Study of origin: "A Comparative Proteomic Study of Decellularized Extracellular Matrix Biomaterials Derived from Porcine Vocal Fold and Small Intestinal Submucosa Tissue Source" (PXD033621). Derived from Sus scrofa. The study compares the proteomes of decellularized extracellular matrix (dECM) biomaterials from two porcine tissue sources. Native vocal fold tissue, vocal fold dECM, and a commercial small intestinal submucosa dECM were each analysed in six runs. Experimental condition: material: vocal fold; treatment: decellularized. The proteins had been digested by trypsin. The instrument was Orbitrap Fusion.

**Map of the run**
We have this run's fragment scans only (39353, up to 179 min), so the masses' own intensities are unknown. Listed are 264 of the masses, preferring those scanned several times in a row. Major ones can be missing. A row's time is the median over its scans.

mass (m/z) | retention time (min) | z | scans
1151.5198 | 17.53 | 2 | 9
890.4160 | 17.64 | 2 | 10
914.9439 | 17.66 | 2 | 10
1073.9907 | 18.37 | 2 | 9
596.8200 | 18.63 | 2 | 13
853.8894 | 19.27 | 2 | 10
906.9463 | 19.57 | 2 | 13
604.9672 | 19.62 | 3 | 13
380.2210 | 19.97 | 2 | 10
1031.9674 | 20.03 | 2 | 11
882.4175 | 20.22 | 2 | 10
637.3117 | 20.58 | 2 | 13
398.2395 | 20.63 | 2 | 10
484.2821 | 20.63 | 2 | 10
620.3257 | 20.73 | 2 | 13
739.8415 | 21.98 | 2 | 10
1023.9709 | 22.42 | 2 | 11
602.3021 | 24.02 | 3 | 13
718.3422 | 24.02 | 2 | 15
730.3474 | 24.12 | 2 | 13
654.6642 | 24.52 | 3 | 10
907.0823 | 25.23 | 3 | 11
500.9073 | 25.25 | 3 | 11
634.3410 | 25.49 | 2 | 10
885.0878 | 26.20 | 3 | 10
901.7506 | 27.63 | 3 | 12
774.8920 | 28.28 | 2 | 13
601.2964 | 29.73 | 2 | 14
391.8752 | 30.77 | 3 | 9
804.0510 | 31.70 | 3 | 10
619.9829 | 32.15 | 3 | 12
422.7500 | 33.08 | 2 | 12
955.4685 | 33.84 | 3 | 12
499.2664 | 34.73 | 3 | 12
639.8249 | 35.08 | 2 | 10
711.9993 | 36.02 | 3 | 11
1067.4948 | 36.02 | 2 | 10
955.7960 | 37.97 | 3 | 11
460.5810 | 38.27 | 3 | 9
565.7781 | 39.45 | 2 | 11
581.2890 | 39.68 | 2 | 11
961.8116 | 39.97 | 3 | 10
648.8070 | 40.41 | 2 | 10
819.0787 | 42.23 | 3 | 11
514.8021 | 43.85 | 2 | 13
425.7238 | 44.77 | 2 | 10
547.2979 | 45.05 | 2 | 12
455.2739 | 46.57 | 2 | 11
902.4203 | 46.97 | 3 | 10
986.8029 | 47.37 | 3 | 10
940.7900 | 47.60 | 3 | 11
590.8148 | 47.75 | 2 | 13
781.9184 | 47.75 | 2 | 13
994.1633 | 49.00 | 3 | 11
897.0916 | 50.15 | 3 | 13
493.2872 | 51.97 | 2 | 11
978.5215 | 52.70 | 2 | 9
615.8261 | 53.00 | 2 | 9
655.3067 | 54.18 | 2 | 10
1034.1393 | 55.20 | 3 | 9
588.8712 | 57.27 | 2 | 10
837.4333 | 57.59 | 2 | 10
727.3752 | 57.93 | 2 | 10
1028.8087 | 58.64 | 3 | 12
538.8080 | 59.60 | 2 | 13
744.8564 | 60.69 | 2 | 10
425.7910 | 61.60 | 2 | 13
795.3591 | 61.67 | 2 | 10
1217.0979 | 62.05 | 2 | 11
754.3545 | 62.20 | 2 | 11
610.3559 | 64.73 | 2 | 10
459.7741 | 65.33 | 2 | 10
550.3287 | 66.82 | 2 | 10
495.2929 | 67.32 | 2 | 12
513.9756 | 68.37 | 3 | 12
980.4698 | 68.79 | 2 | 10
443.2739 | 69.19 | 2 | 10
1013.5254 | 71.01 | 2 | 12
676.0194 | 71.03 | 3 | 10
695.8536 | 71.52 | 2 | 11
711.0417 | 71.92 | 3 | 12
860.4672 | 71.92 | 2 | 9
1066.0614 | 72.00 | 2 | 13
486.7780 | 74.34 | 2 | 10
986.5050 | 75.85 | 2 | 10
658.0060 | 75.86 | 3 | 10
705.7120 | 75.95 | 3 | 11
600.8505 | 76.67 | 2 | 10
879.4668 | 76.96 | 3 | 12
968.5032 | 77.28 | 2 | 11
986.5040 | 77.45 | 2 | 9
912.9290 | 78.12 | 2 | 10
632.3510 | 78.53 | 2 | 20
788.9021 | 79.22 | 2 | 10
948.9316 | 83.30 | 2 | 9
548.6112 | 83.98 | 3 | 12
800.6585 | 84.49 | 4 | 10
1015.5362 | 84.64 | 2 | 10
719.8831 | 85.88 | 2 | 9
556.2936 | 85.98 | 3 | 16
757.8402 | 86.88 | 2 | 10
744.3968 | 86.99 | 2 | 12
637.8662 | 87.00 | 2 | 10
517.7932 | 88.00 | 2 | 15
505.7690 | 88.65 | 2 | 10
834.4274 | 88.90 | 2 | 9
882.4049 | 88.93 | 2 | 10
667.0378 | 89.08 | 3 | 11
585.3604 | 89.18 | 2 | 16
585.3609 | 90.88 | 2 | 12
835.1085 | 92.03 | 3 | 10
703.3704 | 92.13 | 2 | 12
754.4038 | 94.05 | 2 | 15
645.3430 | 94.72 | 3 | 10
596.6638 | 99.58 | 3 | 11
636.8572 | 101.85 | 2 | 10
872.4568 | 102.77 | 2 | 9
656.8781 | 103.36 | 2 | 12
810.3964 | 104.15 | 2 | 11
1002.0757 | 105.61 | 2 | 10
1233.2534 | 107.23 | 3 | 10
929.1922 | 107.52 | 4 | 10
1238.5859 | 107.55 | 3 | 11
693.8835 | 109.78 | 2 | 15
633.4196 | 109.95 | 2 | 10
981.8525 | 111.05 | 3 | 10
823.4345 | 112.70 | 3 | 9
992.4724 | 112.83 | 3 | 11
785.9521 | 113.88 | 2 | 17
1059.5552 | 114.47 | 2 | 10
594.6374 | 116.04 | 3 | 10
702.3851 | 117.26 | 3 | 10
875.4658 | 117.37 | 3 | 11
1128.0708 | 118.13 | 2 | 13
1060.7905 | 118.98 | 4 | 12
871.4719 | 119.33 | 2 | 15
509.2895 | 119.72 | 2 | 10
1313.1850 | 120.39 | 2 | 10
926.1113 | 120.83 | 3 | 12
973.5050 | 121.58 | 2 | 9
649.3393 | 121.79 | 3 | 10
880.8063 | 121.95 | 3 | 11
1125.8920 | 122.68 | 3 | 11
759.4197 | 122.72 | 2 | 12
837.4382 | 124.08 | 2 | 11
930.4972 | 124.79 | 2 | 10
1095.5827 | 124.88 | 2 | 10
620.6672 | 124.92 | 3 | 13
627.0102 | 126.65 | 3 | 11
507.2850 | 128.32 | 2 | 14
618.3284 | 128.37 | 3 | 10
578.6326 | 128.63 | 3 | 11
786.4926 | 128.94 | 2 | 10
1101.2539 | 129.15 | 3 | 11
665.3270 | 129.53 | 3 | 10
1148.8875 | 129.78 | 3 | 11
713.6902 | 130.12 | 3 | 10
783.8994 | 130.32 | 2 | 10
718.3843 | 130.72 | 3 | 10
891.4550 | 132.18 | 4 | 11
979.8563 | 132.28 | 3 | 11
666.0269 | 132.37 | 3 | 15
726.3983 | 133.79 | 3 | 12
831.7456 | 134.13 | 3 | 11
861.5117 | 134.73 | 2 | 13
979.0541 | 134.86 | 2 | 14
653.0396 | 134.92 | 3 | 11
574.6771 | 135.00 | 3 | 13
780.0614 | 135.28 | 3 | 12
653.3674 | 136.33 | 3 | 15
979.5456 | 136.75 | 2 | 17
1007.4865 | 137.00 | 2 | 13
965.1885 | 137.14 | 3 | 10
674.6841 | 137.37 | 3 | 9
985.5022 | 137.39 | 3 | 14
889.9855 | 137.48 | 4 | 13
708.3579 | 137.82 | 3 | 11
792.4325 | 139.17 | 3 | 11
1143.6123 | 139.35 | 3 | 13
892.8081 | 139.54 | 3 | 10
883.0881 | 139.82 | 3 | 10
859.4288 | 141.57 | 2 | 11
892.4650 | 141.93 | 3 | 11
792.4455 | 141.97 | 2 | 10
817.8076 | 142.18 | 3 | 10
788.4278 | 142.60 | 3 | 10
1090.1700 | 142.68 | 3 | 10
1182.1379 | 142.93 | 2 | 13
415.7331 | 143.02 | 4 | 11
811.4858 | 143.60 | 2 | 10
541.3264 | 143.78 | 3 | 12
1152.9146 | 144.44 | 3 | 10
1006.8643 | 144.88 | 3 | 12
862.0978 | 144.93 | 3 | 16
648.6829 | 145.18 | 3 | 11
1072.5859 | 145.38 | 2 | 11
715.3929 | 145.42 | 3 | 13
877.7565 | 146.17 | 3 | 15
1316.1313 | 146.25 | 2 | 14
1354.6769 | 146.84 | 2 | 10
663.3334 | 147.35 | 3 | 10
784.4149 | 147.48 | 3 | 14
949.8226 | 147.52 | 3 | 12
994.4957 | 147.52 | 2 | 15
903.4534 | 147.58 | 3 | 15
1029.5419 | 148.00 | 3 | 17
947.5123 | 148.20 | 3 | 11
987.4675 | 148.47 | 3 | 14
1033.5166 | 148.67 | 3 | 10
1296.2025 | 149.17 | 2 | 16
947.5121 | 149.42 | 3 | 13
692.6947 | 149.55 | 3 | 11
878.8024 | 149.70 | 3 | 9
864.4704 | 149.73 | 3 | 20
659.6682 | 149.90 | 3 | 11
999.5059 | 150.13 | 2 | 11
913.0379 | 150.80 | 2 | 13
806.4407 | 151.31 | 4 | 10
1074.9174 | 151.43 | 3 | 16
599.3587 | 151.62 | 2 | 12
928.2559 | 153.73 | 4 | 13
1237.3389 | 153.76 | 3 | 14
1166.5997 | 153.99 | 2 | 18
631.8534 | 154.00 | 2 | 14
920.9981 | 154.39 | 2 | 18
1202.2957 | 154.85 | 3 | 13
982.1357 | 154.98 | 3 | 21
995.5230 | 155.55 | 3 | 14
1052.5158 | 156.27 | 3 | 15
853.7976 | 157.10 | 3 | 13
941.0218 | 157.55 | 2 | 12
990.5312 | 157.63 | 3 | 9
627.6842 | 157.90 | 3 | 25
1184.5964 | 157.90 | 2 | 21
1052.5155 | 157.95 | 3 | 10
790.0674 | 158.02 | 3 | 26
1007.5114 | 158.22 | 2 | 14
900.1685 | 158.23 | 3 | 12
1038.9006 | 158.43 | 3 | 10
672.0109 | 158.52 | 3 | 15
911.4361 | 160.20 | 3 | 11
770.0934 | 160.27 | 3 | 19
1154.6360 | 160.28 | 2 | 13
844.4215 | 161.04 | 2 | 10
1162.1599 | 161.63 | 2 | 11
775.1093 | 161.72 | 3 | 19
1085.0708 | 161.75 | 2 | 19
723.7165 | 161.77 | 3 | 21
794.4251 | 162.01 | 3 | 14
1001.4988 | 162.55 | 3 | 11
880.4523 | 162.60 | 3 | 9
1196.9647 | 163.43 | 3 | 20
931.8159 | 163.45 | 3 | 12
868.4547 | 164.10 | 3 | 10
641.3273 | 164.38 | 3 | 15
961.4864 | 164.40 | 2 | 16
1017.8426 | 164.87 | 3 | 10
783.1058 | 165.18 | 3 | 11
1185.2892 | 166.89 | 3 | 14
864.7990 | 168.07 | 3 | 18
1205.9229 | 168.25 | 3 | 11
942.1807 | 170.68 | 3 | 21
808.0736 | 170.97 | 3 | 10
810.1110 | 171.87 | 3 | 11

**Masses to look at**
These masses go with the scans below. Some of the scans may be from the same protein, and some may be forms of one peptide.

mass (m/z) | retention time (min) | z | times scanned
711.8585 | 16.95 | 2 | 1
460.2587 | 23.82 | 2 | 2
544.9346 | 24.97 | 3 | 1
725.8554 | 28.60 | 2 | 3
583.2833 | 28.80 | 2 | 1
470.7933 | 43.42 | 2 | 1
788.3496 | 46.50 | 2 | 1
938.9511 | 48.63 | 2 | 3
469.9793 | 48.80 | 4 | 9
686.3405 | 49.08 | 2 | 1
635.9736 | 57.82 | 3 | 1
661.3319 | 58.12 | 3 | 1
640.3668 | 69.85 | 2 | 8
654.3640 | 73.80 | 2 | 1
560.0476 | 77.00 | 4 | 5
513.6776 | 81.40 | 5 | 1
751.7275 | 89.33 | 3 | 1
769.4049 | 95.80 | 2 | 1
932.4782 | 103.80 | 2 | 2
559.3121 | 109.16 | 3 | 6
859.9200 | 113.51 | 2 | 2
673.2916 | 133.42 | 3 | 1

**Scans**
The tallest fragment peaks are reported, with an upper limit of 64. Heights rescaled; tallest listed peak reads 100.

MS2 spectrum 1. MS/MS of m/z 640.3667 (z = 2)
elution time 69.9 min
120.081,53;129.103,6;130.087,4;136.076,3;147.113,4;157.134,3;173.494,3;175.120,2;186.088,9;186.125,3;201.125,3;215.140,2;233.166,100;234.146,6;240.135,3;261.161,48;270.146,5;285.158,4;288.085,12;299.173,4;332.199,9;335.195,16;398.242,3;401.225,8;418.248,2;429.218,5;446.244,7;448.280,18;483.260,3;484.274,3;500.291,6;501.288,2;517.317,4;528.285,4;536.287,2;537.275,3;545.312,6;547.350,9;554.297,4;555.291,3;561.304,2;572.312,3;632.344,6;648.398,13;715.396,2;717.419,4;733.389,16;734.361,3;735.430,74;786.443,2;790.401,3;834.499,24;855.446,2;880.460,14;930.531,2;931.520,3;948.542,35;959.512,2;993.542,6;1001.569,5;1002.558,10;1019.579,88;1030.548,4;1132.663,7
Shortlist:
* FLANVSTVLTSK (prob. 99%)
Source protein: Hemoglobin subunit alpha (HBA, P01965) (or a close relative)
Annotation: 120.081 F immonium | 129.103 y1-H2O | 130.087 y1-NH3 | 147.113 y1 | 186.088 internal-AN | 201.125 internal-TV | 215.140 internal-LT | 233.166 a2 | 234.146 y2 | 261.161 b2 | 285.158 internal-ANV | 299.173 internal-LAN | 332.199 b3 | 335.195 y3 | 398.242 internal-LANV | 418.248 a4 | 429.218 b4-NH3 | 446.244 b4 | 448.280 y4 | 501.288 y10-H2O(2+) | 517.317 a5 | 528.285 b5-NH3 | 545.312 b5 | 547.350 y5 | 632.344 b6 | 648.398 y6 | 717.419 y7-H2O | 733.389 b7 | 735.430 y7 | 834.499 y8 | 930.531 y9-H2O | 931.520 y9-NH3 | 948.542 y9 | 1001.569 y10-H2O | 1002.558 y10-NH3 | 1019.579 y10 | 1132.663 y11

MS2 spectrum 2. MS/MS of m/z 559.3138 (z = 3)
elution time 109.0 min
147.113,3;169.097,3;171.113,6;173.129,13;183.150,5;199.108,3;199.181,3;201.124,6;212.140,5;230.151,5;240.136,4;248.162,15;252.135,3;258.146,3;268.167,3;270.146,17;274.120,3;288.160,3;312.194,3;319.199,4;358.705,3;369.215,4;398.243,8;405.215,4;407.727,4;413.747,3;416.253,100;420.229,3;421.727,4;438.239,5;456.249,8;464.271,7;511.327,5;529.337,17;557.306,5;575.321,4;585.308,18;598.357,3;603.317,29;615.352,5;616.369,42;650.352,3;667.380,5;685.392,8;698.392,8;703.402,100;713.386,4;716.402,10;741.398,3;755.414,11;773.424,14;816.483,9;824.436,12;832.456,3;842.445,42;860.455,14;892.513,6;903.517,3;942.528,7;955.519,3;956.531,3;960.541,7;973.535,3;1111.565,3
Shortlist:
* TPIGSFLGSLSSLPATK (prob. 99%)
Source protein: Acetyl-CoA acetyltransferase, mitochondrial (ACAT1, A0A4X1UUQ1)
Annotation: 147.113 y1 | 169.097 internal-PA | 171.113 a2 | 173.129 internal-SL-CO | 199.108 b2 | 201.124 internal-SL | 230.151 y2-H2O | 240.136 internal-IGS-H2O | 248.162 y2 | 252.135 internal-PAT-H2O | 258.146 internal-IGS | 268.167 internal-PIG | 270.146 internal-PAT | 312.194 b3 | 319.199 y3 | 369.215 b4 | 398.243 y4-H2O | 405.215 internal-IGSF | 416.253 y4 | 438.239 b5-H2O | 456.249 b5 | 511.327 y5-H2O | 529.337 y5 | 575.321 a6 | 585.308 b6-H2O | 598.357 y6-H2O | 603.317 b6 | 615.352 internal-PIGSFL | 616.369 y6 | 685.392 y7-H2O | 698.392 b7-H2O | 703.402 y7 | 716.402 b7 | 755.414 b8-H2O | 773.424 b8 | 816.483 y8 | 832.456 a9 | 842.445 b9-H2O | 860.455 b9 | 903.517 y9 | 942.528 y10-H2O | 960.541 y10 | 973.535 b10

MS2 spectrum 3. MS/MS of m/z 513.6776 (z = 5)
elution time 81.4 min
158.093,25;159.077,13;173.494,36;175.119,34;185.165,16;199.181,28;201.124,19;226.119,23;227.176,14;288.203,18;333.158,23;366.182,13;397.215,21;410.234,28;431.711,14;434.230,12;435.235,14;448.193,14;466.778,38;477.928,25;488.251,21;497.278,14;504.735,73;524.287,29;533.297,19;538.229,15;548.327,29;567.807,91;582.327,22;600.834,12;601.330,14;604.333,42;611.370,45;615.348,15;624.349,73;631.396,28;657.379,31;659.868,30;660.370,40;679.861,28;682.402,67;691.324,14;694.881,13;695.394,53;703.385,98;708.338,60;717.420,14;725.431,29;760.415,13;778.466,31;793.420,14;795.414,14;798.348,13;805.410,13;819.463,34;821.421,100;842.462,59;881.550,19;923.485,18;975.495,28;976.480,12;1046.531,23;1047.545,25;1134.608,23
Shortlist:
* AVGHLDDLPGALSALSDLHAHK[Carboxymethyl]LR (prob. 70%)
* anything else (prob. 30%)
Source protein: Hemoglobin subunit alpha (HBA, P01965) (or a close relative), if the peptide is right
Annotation: 158.093 y1-NH3 | 159.077 internal-SA | 175.119 y1 | 201.124 internal-LS | 226.119 internal-PGA | 288.203 y2 | 366.182 internal-HLD | 410.234 y6(2+) | 466.778 y7(2+) | 488.251 b10(2+) | 497.278 internal-PGALSA | 524.287 y8(2+) | 567.807 y9(2+) | 611.370 y4 | 615.348 y10-H2O(2+) | 624.349 y10(2+) | 659.868 y11(2+) | 660.370 y11(2+) isotope | 682.402 y5 | 703.385 y12(2+) | 708.338 b7 | 793.420 a8 | 819.463 y6 | 821.421 b8 | 975.495 b10 | 1046.531 b11 | 1134.608 y9

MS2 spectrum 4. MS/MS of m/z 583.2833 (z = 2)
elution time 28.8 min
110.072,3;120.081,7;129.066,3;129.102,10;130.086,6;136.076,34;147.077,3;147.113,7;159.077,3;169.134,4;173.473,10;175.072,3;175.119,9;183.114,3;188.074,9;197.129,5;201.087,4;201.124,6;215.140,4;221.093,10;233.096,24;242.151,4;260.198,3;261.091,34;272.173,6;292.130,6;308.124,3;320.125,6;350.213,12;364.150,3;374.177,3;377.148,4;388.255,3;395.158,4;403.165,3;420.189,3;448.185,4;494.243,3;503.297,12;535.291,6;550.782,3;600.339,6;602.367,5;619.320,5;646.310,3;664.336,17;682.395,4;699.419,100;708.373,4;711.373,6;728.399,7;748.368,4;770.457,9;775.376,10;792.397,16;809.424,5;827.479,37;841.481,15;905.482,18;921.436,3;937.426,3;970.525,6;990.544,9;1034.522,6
Shortlist:
* MEIQEM[Oxidation]QLK (prob. 50%)
* MELQEM[Oxidation]QLK (prob. 50%)
Source protein: Tropomyosin 2 (TPM2, A0A8D0X948)
Annotation (best match): 129.102 y1-H2O | 130.086 y1-NH3 | 147.113 y1 | 233.096 a2 | 260.198 y2 | 261.091 b2 | 374.177 b3 | 388.255 y3 | 535.291 y4 | 600.339 y5-CH4SO | 664.336 y5 | 728.399 y6-CH4SO | 775.376 y6-NH3 | 792.397 y6 | 841.481 y7-CH4SO | 905.482 y7 | 970.525 y8-CH4SO | 1034.522 y8

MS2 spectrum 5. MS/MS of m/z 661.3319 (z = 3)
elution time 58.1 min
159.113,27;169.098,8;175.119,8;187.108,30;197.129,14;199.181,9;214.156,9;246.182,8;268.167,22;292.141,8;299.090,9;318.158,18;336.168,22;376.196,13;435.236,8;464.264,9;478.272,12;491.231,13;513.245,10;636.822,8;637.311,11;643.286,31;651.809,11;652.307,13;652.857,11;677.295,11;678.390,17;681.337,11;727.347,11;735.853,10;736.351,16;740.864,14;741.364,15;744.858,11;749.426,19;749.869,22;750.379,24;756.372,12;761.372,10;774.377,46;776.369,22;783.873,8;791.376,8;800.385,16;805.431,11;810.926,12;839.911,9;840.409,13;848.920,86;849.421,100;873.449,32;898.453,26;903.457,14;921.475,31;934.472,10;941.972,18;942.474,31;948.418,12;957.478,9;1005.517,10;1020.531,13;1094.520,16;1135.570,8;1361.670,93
Shortlist:
* VSVPTHPEDVGDASLTMVK (prob. 99%)
Source protein: Versican core protein (VCAN, F1REZ2)
Annotation: 159.113 a2 | 169.098 b2-H2O | 187.108 b2 | 197.129 internal-VP | 246.182 y2 | 268.167 b3-H2O | 318.158 internal-PTH-H2O | 336.168 internal-PTH | 435.236 internal-VPTH | 478.272 y4 | 677.295 internal-PTHPED | 678.390 y6 | 681.337 y13(2+) | 740.864 y14-H2O(2+) | 741.364 y14-H2O(2+) isotope | 749.426 y7 | 749.869 y14(2+) | 800.385 y15(2+) | 839.911 y16-H2O(2+) | 840.409 y16-NH3(2+) | 848.920 y16(2+) | 849.421 y16(2+) isotope | 898.453 y17(2+) | 903.457 y9-H2O | 921.475 y9 | 941.972 y18(2+) | 942.474 y18(2+) isotope | 1135.570 y11 | 1361.670 y13

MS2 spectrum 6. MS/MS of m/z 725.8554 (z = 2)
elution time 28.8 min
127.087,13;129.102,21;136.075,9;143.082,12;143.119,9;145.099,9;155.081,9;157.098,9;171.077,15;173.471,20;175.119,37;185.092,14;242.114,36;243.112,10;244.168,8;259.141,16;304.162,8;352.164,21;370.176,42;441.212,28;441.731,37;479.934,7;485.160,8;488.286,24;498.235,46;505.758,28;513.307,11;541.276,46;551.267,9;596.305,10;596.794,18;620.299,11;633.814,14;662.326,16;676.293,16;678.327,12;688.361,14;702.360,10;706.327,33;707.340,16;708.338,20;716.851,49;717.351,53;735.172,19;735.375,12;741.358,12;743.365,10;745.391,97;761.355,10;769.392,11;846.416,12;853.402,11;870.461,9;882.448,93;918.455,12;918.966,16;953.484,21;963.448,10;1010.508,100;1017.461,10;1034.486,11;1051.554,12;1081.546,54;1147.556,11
Shortlist:
* [Formyl]-VGGQAGAHGAEALER (prob. 85%)
* anything else (prob. 15%)
Source protein: Hemoglobin subunit alpha (HBA, P01965) (or a close relative)
Annotation: 157.098 a2 | 175.119 y1 | 185.092 b2 | 242.114 b3 | 243.112 internal-GGQ | 304.162 y2 | 352.164 b4-H2O | 370.176 b4 | 441.212 b5 | 441.731 y8(2+) | 488.286 y4 | 498.235 b6 | 505.758 y10(2+) | 541.276 y11(2+) | 551.267 b7-H2O | 596.305 y12-H2O(2+) | 596.794 y12-NH3(2+) | 633.814 y13(2+) | 662.326 y14(2+) | 688.361 y6 | 706.327 b8 | 716.851 precursor-H2O(2+) | 717.351 precursor-NH3(2+) | 745.391 y7 | 882.448 y8 | 953.484 y9 | 963.448 b11 | 1010.508 y10 | 1017.461 b12-NH3 | 1034.486 b12 | 1081.546 y11 | 1147.556 b13

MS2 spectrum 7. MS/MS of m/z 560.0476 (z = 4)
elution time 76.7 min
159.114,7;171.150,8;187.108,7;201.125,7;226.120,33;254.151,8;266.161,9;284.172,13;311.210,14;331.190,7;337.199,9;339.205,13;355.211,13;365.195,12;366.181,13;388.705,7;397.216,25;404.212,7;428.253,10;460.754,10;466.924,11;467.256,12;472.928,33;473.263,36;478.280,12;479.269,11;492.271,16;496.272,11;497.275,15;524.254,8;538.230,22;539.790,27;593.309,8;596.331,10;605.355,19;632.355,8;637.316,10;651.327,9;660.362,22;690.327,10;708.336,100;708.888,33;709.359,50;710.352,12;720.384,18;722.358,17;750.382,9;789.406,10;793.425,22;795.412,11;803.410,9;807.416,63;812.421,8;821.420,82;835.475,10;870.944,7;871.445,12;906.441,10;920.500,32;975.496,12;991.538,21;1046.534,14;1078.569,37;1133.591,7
Shortlist:
* AVGHLDDLPGALSALSDLHAHK (prob. 99%)
Source protein: Hemoglobin subunit alpha (HBA, P01965) (or a close relative)
Annotation: 201.125 internal-LS | 226.120 internal-PGA | 266.161 y2-H2O | 284.172 y2 | 337.199 y3-H2O | 339.205 internal-LPGA | 355.211 y3 | 365.195 b4 | 366.181 internal-HLD | 404.212 y7(2+) | 460.754 y8(2+) | 472.928 y14(3+) | 473.263 y14(3+) isotope | 478.280 b5 | 492.271 y4 | 496.272 y9(2+) | 497.275 internal-PGALSA | 539.790 y10(2+) | 593.309 b6 | 596.331 y11(2+) | 605.355 y5 | 660.362 y13(2+) | 690.327 b7-H2O | 708.336 b7 | 708.888 y14(2+) | 720.384 y6 | 789.406 y7-H2O | 793.425 a8 | 803.410 b8-H2O | 807.416 y7 | 821.420 b8 | 871.445 y17-H2O(2+) | 920.500 y8 | 975.496 b10 | 991.538 y9 | 1046.534 b11 | 1078.569 y10

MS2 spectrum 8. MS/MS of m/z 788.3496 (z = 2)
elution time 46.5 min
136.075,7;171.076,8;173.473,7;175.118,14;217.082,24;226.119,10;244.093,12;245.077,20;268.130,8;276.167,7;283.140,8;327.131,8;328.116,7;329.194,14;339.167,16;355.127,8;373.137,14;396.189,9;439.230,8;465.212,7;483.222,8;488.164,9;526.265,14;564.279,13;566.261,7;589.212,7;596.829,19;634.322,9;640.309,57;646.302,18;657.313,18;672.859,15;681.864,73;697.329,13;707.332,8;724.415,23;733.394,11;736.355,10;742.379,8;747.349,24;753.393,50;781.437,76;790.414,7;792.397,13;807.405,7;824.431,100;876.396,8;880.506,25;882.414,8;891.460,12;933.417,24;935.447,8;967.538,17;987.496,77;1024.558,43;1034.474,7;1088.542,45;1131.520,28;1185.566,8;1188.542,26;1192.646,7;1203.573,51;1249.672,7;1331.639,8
Shortlist:
* DEQDTYAINSYTR (prob. 99%)
Source protein: Acetyl-CoA acetyltransferase, mitochondrial (ACAT1, A0A4X1UUQ1)
Annotation: 136.075 Y immonium | 175.118 y1 | 217.082 a2 | 244.093 internal-QD | 245.077 b2 | 276.167 y2 | 355.127 b3-H2O | 373.137 b3 | 439.230 y3 | 488.164 b4 | 526.265 y4 | 589.212 b5 | 640.309 y5 | 657.313 y11-H2O(2+) | 753.393 y6 | 807.405 y7-NH3 | 824.431 y7 | 987.496 y8 | 1088.542 y9 | 1185.566 y10-H2O | 1203.573 y10 | 1331.639 y11

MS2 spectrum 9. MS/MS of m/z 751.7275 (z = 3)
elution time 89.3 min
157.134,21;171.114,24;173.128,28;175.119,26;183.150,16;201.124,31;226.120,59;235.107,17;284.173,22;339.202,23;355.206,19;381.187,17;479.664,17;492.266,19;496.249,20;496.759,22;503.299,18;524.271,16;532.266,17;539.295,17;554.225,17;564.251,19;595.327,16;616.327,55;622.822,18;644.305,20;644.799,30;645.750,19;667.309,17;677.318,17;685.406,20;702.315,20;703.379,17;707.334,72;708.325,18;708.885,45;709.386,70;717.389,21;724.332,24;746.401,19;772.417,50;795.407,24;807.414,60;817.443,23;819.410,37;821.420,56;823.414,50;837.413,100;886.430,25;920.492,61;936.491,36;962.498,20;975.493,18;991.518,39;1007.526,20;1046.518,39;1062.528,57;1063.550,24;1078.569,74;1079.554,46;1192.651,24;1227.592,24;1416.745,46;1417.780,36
Against scan 7, this peptide measures about 16.00 Da heavier. Shared peaks include scan 7's y2, y3, y4, y7, y8, y9, y10 and y14(2+). Shifted by that mass: scan 7's b4 to 381.187, b7 to 724.332, b8 to 837.413, b11 to 1062.528.
Shortlist:
* AVGH[Oxidation]LDDLPGALSALSDLHAHK (prob. 70%)
* anything else (prob. 30%)
Source protein: Hemoglobin subunit alpha (HBA, P01965) (or a close relative), if the peptide is right
Annotation: 171.114 b2 | 226.120 internal-PGA | 284.173 y2 | 339.202 internal-LPGA | 355.206 y3 | 381.187 b4 | 492.266 y4 | 496.249 b10(2+) | 622.822 b13-H2O(2+) | 708.885 y14(2+) | 709.386 y14(2+) isotope | 724.332 b7 | 807.414 y7 | 819.410 b8-H2O | 837.413 b8 | 920.492 y8 | 991.518 y9 | 1062.528 b11 | 1078.569 y10 | 1416.745 y14

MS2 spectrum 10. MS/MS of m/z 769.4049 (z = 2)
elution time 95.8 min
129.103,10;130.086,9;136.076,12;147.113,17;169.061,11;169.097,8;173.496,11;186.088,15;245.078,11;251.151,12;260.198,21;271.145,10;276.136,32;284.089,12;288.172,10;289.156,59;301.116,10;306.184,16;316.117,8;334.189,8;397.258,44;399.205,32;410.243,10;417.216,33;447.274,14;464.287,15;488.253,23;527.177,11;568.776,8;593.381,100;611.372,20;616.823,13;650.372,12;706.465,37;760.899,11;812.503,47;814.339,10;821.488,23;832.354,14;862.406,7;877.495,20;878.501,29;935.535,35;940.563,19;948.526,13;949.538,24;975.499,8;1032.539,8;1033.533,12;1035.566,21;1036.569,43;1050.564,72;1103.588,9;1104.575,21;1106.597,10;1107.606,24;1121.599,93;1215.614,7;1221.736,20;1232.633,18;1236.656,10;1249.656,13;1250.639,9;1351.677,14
Shortlist:
* [Formyl]-IFQADNDLPVHLK (prob. 85%)
* anything else (prob. 15%)
Source protein: Cytochrome c oxidase subunit 7A1, mitochondrial (COX7A1, Q8SPJ9)
Annotation: 129.103 y1-H2O | 130.086 y1-NH3 | 147.113 y1 | 251.151 internal-HL | 260.198 y2 | 271.145 b2-H2O | 276.136 internal-FQ | 289.156 b2 | 301.116 internal-ADN | 334.189 internal-PVH | 397.258 y3 | 399.205 b3-H2O | 417.216 b3 | 447.274 internal-LPVH | 488.253 b4 | 593.381 y5 | 616.823 y11-NH3(2+) | 706.465 y6 | 760.899 precursor-NH3(2+) | 814.339 b7-H2O | 821.488 y7 | 832.354 b7 | 935.535 y8 | 1033.533 y9-NH3 | 1050.564 y9 | 1103.588 y10-H2O | 1104.575 y10-NH3 | 1121.599 y10 | 1232.633 y11-NH3 | 1249.656 y11

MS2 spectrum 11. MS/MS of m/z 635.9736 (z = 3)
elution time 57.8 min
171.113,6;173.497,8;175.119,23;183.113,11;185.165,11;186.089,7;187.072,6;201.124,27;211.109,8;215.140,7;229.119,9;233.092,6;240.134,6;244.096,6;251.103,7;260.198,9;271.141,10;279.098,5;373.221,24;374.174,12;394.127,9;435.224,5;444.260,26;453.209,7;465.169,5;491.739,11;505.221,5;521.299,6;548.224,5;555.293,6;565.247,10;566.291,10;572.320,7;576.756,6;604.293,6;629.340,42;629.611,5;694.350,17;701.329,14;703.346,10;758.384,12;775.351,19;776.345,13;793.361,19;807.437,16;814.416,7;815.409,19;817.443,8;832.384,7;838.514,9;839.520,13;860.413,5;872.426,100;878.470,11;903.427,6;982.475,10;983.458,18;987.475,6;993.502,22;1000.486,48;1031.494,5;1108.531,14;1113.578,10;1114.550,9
Shortlist:
* EVYMGNVLQGGEGQAPTR (prob. 99%)
Source protein: Acetyl-CoA acetyltransferase, mitochondrial (ACAT1, A0A4X1UUQ1)
Annotation: 175.119 y1 | 186.089 internal-QG | 187.072 internal-GE | 201.124 a2 | 211.109 b2-H2O | 229.119 b2 | 244.096 internal-GGE | 271.141 internal-GNV | 373.221 y3 | 374.174 b3-H2O | 444.260 y4 | 491.739 y10-H2O(2+) | 505.221 b4-H2O | 555.293 y5-NH3 | 572.320 y5 | 629.340 y6 | 758.384 y7 | 775.351 b7-H2O | 776.345 b7-NH3 | 793.361 b7 | 815.409 y8 | 872.426 y9 | 982.475 y10-H2O | 983.458 y10-NH3 | 1000.486 y10 | 1113.578 y11

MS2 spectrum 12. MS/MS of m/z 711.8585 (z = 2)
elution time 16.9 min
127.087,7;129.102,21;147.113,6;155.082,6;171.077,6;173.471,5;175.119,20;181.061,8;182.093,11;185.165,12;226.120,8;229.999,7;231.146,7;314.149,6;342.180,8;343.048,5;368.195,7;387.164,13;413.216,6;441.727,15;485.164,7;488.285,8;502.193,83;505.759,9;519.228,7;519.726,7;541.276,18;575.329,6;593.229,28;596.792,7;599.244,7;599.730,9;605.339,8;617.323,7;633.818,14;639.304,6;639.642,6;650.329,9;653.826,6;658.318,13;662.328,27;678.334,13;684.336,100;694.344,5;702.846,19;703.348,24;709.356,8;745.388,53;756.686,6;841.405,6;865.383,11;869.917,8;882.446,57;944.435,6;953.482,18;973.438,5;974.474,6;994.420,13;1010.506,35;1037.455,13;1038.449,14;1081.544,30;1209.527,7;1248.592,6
Compared with scan 6, the neutral mass is about 27.99 Da lighter. Shared peaks include that scan's y8, y8(2+), y9, y10, y10(2+), y11, y13(2+) and y14(2+). Moved by the same mass: that scan's b4 to 342.180, b5 to 413.216, b8 to 678.334.
Shortlist:
* VGGQAGAHGAEALER (prob. 99%)
Source protein: Hemoglobin subunit alpha (HBA, P01965) (or a close relative)
Annotation: 129.102 a2 | 175.119 y1 | 314.149 internal-GGQA | 342.180 b4 | 413.216 b5 | 441.727 y8(2+) | 488.285 y4 | 505.759 y10(2+) | 541.276 b7 | 596.792 y12-NH3(2+) | 617.323 y5 | 633.818 y13(2+) | 662.328 y14(2+) | 678.334 b8 | 703.348 precursor-NH3(2+) | 745.388 y7 | 882.446 y8 | 953.482 y9 | 1010.506 y10 | 1081.544 y11 | 1248.592 b14

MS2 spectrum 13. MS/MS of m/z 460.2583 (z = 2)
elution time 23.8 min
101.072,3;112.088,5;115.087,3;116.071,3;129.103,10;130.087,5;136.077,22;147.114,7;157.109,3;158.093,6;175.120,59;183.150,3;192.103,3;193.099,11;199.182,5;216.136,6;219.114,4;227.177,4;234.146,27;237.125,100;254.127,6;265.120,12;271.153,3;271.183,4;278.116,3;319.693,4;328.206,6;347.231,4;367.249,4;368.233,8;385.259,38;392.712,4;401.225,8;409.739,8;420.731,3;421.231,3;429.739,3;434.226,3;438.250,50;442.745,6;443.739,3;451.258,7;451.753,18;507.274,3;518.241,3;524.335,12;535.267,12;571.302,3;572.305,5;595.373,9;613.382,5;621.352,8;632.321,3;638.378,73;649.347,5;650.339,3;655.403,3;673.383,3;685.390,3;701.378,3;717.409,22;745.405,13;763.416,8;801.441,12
Shortlist:
* YTNRPLR (prob. 75%)
* anything else (prob. 25%)
Annotation: 112.088 R-NH3 immonium | 136.077 Y immonium | 157.109 y1-H2O | 158.093 y1-NH3 | 175.120 y1 | 237.125 a2 | 265.120 b2 | 271.153 internal-NR | 271.183 y4(2+) | 319.693 y5-NH3(2+) | 328.206 y5(2+) | 367.249 y3-H2O | 368.233 y3-NH3 | 385.259 y3 | 451.258 precursor-H2O(2+) | 451.753 precursor-NH3(2+) | 507.274 a4 | 518.241 b4-NH3 | 524.335 y4-NH3 | 535.267 b4 | 632.321 b5 | 638.378 y5-NH3 | 655.403 y5 | 717.409 a6 | 745.405 b6

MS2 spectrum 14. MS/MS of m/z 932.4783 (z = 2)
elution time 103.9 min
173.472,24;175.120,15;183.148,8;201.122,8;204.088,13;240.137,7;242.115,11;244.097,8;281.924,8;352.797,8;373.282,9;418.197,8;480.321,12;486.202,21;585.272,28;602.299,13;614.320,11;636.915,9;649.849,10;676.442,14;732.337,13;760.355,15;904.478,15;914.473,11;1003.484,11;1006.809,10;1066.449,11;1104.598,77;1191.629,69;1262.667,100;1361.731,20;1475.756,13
Shortlist:
* GPSFNVASPESDFGVLLK (prob. 90%)
Source protein: AHNAK nucleoprotein (AHNAK, A0ABB5UP96)
Annotation: 242.115 b3 | 373.282 y3 | 486.202 b5-NH3 | 585.272 b6-NH3 | 602.299 b6 | 676.442 y6 | 760.355 b8 | 1104.598 y10 | 1191.629 y11 | 1262.667 y12 | 1361.731 y13

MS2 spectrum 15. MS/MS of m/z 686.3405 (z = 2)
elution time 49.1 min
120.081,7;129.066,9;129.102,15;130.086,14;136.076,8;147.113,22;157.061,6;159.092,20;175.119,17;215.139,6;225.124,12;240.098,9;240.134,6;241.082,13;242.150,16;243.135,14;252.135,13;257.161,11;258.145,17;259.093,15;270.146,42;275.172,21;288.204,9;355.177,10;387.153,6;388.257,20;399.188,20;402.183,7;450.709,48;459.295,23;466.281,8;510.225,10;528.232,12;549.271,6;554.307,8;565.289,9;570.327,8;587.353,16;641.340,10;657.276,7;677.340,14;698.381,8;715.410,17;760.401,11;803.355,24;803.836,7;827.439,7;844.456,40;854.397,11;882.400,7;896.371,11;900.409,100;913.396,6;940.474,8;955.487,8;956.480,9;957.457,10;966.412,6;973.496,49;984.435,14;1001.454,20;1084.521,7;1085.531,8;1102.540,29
Shortlist:
* [Formyl]-QLEEEQQALQK (prob. 90%)
Source protein: Tropomyosin 2 (TPM2, A0A8D0X948)
Annotation: 129.066 a1 | 129.102 y1-H2O | 130.086 y1-NH3 | 147.113 y1 | 157.061 b1 | 215.139 internal-LE-CO | 225.124 internal-LE-H2O | 241.082 internal-EE-H2O | 242.150 a2 | 243.135 internal-LE | 252.135 b2-H2O | 257.161 y2-H2O | 258.145 y2-NH3 | 259.093 internal-EE | 270.146 b2 | 275.172 y2 | 387.153 internal-EEQ | 388.257 y3 | 399.188 b3 | 459.295 y4 | 510.225 b4-H2O | 528.232 b4 | 570.327 y5-NH3 | 587.353 y5 | 657.276 b5 | 677.340 precursor-H2O(2+) | 698.381 y6-NH3 | 715.410 y6 | 844.456 y7 | 896.371 b7-NH3 | 913.396 b7 | 955.487 y8-H2O | 956.480 y8-NH3 | 966.412 b8-H2O | 973.496 y8 | 984.435 b8 | 1084.521 y9-H2O | 1085.531 y9-H2O isotope | 1102.540 y9

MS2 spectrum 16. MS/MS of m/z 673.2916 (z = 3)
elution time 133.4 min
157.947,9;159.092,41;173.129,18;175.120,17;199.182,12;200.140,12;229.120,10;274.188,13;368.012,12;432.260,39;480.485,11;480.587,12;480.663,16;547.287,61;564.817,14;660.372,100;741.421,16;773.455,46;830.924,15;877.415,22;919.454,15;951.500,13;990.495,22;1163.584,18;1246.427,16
Shortlist:
* N[Deamidated]GFDQC[Carboxymethyl]DYGWLLDASVR (prob. 85%)
* anything else (prob. 15%)
Source protein: Versican core protein (VCAN, F1REZ2)
Annotation: 159.092 W immonium | 175.120 y1 | 229.120 internal-LD | 274.188 y2 | 432.260 y4 | 547.287 y5 | 660.372 y6 | 773.455 y7

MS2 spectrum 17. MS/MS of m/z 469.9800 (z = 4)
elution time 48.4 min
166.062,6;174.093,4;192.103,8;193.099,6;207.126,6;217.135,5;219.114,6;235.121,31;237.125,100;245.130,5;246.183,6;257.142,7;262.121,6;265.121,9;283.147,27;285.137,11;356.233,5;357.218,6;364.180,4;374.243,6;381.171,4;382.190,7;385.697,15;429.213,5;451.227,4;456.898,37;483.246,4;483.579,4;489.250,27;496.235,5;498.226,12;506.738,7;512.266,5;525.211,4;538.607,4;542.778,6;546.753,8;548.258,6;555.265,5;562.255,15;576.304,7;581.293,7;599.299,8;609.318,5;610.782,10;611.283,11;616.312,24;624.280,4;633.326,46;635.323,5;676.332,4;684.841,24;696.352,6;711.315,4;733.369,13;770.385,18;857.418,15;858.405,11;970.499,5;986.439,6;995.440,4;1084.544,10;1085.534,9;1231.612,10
Shortlist:
* TYFPHFNLSHGSDQVK (prob. 99%)
Source protein: Hemoglobin subunit alpha (HBA, P01965) (or a close relative)
Annotation: 207.126 internal-PH-CO | 217.135 internal-FP-CO | 235.121 internal-PH | 237.125 a2 | 245.130 internal-FP | 246.183 y2 | 257.142 internal-HF-CO | 262.121 internal-FN | 265.121 b2 | 285.137 internal-HF | 356.233 y3-H2O | 357.218 y3-NH3 | 374.243 y3 | 382.190 internal-FPH | 385.697 y7(2+) | 429.213 y8(2+) | 456.898 y12(3+) | 489.250 y13(3+) | 496.235 internal-PHFN | 512.266 internal-HFNL | 542.778 y10(2+) | 576.304 y5 | 609.318 internal-PHFNL | 616.312 y11(2+) | 633.326 y6 | 676.332 y12-NH3(2+) | 684.841 y12(2+) | 696.352 internal-PHFNLS | 733.369 y13(2+) | 770.385 y7 | 857.418 y8 | 970.499 y9 | 1084.544 y10 | 1231.612 y11

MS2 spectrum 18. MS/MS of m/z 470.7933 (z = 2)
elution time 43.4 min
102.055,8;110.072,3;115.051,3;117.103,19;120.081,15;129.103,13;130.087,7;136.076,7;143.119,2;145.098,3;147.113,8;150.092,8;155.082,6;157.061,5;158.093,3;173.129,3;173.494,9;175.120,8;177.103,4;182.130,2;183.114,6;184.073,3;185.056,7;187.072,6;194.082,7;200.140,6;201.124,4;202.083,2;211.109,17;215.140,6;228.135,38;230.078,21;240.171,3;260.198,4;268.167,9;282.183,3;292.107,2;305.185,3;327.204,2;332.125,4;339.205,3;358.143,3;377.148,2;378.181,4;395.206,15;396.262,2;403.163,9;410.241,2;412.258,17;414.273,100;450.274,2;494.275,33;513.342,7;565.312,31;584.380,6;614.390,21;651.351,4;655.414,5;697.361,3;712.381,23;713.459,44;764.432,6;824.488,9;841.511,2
Shortlist:
* VQVTVPGIK (prob. 99%)
Source protein: AHNAK nucleoprotein (AHNAK, A0ABB5UP96)
Annotation: 129.103 y1-H2O | 130.087 y1-NH3 | 147.113 y1 | 155.082 internal-PG | 173.129 internal-VT-CO | 183.114 internal-VT-H2O | 200.140 a2 | 201.124 internal-VT | 211.109 b2-NH3 | 228.135 b2 | 260.198 y2 | 268.167 internal-PGI | 327.204 b3 | 396.262 y4-H2O | 410.241 b4-H2O | 412.258 y8-H2O(2+) | 414.273 y4 | 513.342 y5 | 614.390 y6 | 713.459 y7 | 824.488 y8-NH3 | 841.511 y8

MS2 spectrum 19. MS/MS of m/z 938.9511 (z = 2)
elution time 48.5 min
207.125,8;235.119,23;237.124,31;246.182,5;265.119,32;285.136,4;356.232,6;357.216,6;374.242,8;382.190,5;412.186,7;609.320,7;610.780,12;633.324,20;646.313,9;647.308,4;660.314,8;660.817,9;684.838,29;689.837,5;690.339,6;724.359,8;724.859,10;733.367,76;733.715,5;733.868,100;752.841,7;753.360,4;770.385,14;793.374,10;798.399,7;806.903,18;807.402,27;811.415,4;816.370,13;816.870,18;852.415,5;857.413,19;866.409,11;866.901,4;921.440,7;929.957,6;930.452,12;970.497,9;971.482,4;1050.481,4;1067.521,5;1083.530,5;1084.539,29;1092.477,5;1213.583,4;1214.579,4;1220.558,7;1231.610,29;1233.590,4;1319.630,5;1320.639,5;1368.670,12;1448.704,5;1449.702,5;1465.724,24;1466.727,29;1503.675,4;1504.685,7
The same neutral mass as scan 17, at another charge and at about the same time. Shared peaks include that scan's y6, y7, y8, y9, y10, y11, y12(2+) and y13(2+).
Shortlist:
* TYFPHFNLSHGSDQVK (prob. 99%)
Source protein: Hemoglobin subunit alpha (HBA, P01965) (or a close relative)
Annotation: 207.125 internal-PH-CO | 235.119 internal-PH | 237.124 a2 | 246.182 y2 | 265.119 b2 | 285.136 internal-HF | 356.232 y3-H2O | 357.216 y3-NH3 | 374.242 y3 | 382.190 internal-FPH | 412.186 b3 | 609.320 internal-PHFNL | 633.324 y6 | 684.838 y12(2+) | 724.359 y13-H2O(2+) | 724.859 y13-NH3(2+) | 733.367 y13(2+) | 733.868 y13(2+) isotope | 753.360 y7-NH3 | 770.385 y7 | 793.374 b6 | 806.903 y14(2+) | 807.402 y14(2+) isotope | 816.370 b14(2+) | 816.870 b14(2+) isotope | 857.413 y8 | 929.957 precursor-H2O(2+) | 930.452 precursor-NH3(2+) | 970.497 y9 | 1067.521 y10-NH3 | 1084.539 y10 | 1214.579 y11-NH3 | 1231.610 y11 | 1368.670 y12 | 1448.704 y13-NH3 | 1449.702 y13-NH3 isotope | 1465.724 y13 | 1466.727 y13 isotope | 1503.675 b13 | 1504.685 b13 isotope

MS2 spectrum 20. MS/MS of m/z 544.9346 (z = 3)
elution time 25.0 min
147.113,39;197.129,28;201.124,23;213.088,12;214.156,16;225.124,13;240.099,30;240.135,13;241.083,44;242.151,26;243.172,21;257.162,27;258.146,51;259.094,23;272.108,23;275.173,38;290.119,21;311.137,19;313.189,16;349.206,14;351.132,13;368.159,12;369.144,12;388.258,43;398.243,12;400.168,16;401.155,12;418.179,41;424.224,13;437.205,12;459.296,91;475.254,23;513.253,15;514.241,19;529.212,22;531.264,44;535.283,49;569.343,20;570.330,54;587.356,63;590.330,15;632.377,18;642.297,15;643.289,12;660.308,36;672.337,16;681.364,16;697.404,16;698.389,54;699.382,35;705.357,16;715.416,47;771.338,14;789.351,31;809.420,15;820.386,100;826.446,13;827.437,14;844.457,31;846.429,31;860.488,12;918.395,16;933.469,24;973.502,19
Relative to scan 15, the neutral mass is about 261.12 Da heavier. Shared peaks include that scan's y1, y2, y3, y4, y5, y6, y7 and y8. Moved by the same mass: scan 15's b1 to 418.179 (b3 here), b2 to 531.264 (b4 here), b3 to 660.308 (b5 here), b4 to 789.351 (b6 here), b5 to 918.395 (b7 here).
Shortlist:
* C[Carboxymethyl]KQLEEEQQALQK (prob. 99%)
Source protein: Tropomyosin 2 (TPM2, A0A8D0X948)
Annotation: 147.113 y1 | 214.156 internal-QL-CO | 241.083 internal-EE-H2O | 242.151 internal-QL | 257.162 y2-H2O | 258.146 y2-NH3 | 259.094 internal-EE | 272.108 b2-H2O | 275.173 y2 | 290.119 b2 | 313.189 internal-QAL | 388.258 y3 | 400.168 b3-H2O | 401.155 b3-NH3 | 418.179 b3 | 459.296 y4 | 513.253 b4-H2O | 514.241 b4-NH3 | 531.264 b4 | 570.330 y5-NH3 | 587.356 y5 | 642.297 b5-H2O | 660.308 b5 | 698.389 y6-NH3 | 715.416 y6 | 771.338 b6-H2O | 789.351 b6 | 826.446 y7-H2O | 827.437 y7-NH3 | 844.457 y7 | 918.395 b7 | 973.502 y8

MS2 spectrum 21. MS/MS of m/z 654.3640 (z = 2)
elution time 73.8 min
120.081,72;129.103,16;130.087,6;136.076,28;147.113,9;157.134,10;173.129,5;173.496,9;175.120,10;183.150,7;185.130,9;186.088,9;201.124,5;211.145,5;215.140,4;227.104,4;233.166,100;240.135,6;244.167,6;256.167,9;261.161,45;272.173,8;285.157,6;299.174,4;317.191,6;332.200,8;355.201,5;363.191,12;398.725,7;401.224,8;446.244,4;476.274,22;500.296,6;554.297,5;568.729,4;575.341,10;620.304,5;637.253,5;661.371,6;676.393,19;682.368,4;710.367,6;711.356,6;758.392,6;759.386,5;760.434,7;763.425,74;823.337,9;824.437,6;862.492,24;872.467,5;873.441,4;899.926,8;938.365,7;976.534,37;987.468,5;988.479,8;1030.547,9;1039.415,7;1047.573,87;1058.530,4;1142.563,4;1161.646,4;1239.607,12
Compared with scan 1, this peptide measures about 27.99 Da heavier. The peaks in common include that scan's b2, b3, b4 and y1. Moved by the same mass: that scan's y3 to 363.191, y4 to 476.274, y5 to 575.341, y6 to 676.393, y7 to 763.425.
Shortlist:
* FLANVSTVLTS[Formyl]K (prob. 65%)
* FLANVSTVLT[Formyl]SK (prob. 20%)
Source protein: Hemoglobin subunit alpha (HBA, P01965) (or a close relative)
Annotation (best match): 120.081 F immonium | 129.103 y1-H2O | 130.087 y1-NH3 | 147.113 y1 | 157.134 internal-LA-CO | 173.129 internal-TV-CO | 185.130 internal-LA | 186.088 internal-AN | 201.124 internal-TV | 215.140 internal-LT | 233.166 a2 | 261.161 b2 | 285.157 internal-ANV | 299.174 internal-LAN | 332.200 b3 | 363.191 y3 | 446.244 b4 | 476.274 y4 | 575.341 y5 | 676.393 y6 | 763.425 y7 | 862.492 y8 | 976.534 y9 | 1030.547 y10-NH3 | 1047.573 y10

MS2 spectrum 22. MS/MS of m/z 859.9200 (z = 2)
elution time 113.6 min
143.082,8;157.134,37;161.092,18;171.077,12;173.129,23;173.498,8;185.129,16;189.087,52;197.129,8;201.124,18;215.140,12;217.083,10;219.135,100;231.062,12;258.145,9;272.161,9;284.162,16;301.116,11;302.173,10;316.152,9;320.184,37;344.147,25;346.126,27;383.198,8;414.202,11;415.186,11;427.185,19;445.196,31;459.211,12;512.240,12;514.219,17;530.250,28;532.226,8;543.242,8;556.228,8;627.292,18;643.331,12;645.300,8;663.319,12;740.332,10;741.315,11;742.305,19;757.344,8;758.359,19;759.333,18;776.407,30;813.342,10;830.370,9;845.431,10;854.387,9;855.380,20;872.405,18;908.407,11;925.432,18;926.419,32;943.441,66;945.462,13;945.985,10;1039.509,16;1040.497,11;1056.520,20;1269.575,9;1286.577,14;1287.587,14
Shortlist:
* AISEELDNALN[Deamidated]DITSL (prob. 95%)
Source protein: Tropomyosin 2 (TPM2, A0A8D0X948)
Annotation: 157.134 a2 | 161.092 internal-TS-CO | 171.077 internal-TS-H2O | 185.129 b2 | 189.087 internal-TS | 197.129 internal-IT-H2O | 201.124 y2-H2O | 215.140 internal-IT | 217.083 internal-SE | 219.135 y2 | 231.062 internal-N[Deamidated]D | 272.161 b3 | 301.116 internal-DNA | 302.173 y3-H2O | 320.184 y3 | 344.147 internal-LN[Deamidated]D | 346.126 internal-SEE | 383.198 b4-H2O | 414.202 internal-LDNA | 415.186 internal-ALN[Deamidated]D | 445.196 internal-N[Deamidated]DIT | 459.211 internal-ISEE | 512.240 b5-H2O | 530.250 b5 | 643.331 b6 | 663.319 y6 | 758.359 b7 | 776.407 y7 | 854.387 b8-H2O | 855.380 b8-NH3 | 872.405 b8 | 925.432 b9-H2O | 926.419 b9-NH3 | 943.441 b9 | 1056.520 b10 | 1286.577 b12 | 1287.587 b12 isotope

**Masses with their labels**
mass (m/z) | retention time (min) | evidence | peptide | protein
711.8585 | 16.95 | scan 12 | VGGQAGAHGAEALER | HBA (or a close relative)
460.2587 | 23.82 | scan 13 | YTNRPLR (uncertain) | -
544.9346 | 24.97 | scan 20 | C[Carboxymethyl]KQLEEEQQALQK | TPM2
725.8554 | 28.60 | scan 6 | [Formyl]-VGGQAGAHGAEALER | HBA (or a close relative)
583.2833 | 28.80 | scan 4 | MEIQEM[Oxidation]QLK (I or L uncertain) | TPM2
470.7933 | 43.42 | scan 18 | VQVTVPGIK | AHNAK
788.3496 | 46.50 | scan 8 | DEQDTYAINSYTR | ACAT1
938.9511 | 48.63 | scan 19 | TYFPHFNLSHGSDQVK | HBA (or a close relative)
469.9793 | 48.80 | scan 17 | TYFPHFNLSHGSDQVK | HBA (or a close relative)
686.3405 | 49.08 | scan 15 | [Formyl]-QLEEEQQALQK | TPM2
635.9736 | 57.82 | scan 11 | EVYMGNVLQGGEGQAPTR | ACAT1
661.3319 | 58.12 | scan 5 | VSVPTHPEDVGDASLTMVK | VCAN
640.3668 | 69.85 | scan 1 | FLANVSTVLTSK | HBA (or a close relative)
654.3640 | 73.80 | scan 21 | FLANVSTVLTS[Formyl]K (site uncertain) | HBA (or a close relative)
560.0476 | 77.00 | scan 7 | AVGHLDDLPGALSALSDLHAHK | HBA (or a close relative)
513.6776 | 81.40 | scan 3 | AVGHLDDLPGALSALSDLHAHK[Carboxymethyl]LR (uncertain) | HBA (or a close relative), if the peptide is right
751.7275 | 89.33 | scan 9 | AVGH[Oxidation]LDDLPGALSALSDLHAHK (uncertain) | HBA (or a close relative), if the peptide is right
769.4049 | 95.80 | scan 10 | [Formyl]-IFQADNDLPVHLK | COX7A1
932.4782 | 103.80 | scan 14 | GPSFNVASPESDFGVLLK | AHNAK
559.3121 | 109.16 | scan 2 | TPIGSFLGSLSSLPATK | ACAT1
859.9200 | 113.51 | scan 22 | AISEELDNALN[Deamidated]DITSL | TPM2
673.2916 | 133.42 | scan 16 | N[Deamidated]GFDQC[Carboxymethyl]DYGWLLDASVR | VCAN

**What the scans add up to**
- Scans 1, 6, 7, 12, 17, 19 and 21: 4 peptides of Hemoglobin subunit alpha (HBA, P01965). These scans cover residues 17-31, 41-56, 69-90 and 128-139 of its 141 residues. Scans 3 and 9 may belong here too.
- Scans 2, 8 and 11: 3 peptides of Acetyl-CoA acetyltransferase, mitochondrial (ACAT1, A0A4X1UUQ1). These scans cover residues 49-65, 87-104 and 208-220 of its 426 residues.
- Scans 4, 15, 20 and 22: 4 peptides of Tropomyosin 2 (TPM2, A0A8D0X948). These scans cover residues 111-123, 216-224 and 344-359 of its 359 residues.
- Scans 5 and 16: 2 peptides of Versican core protein (VCAN, F1REZ2). These scans cover residues 176-194 and 364-380 of its 3456 residues.
- Scans 14 and 18: 2 peptides of AHNAK nucleoprotein (AHNAK, A0ABB5UP96). These scans cover residues 242-250 and 5787-5804 of its 6127 residues.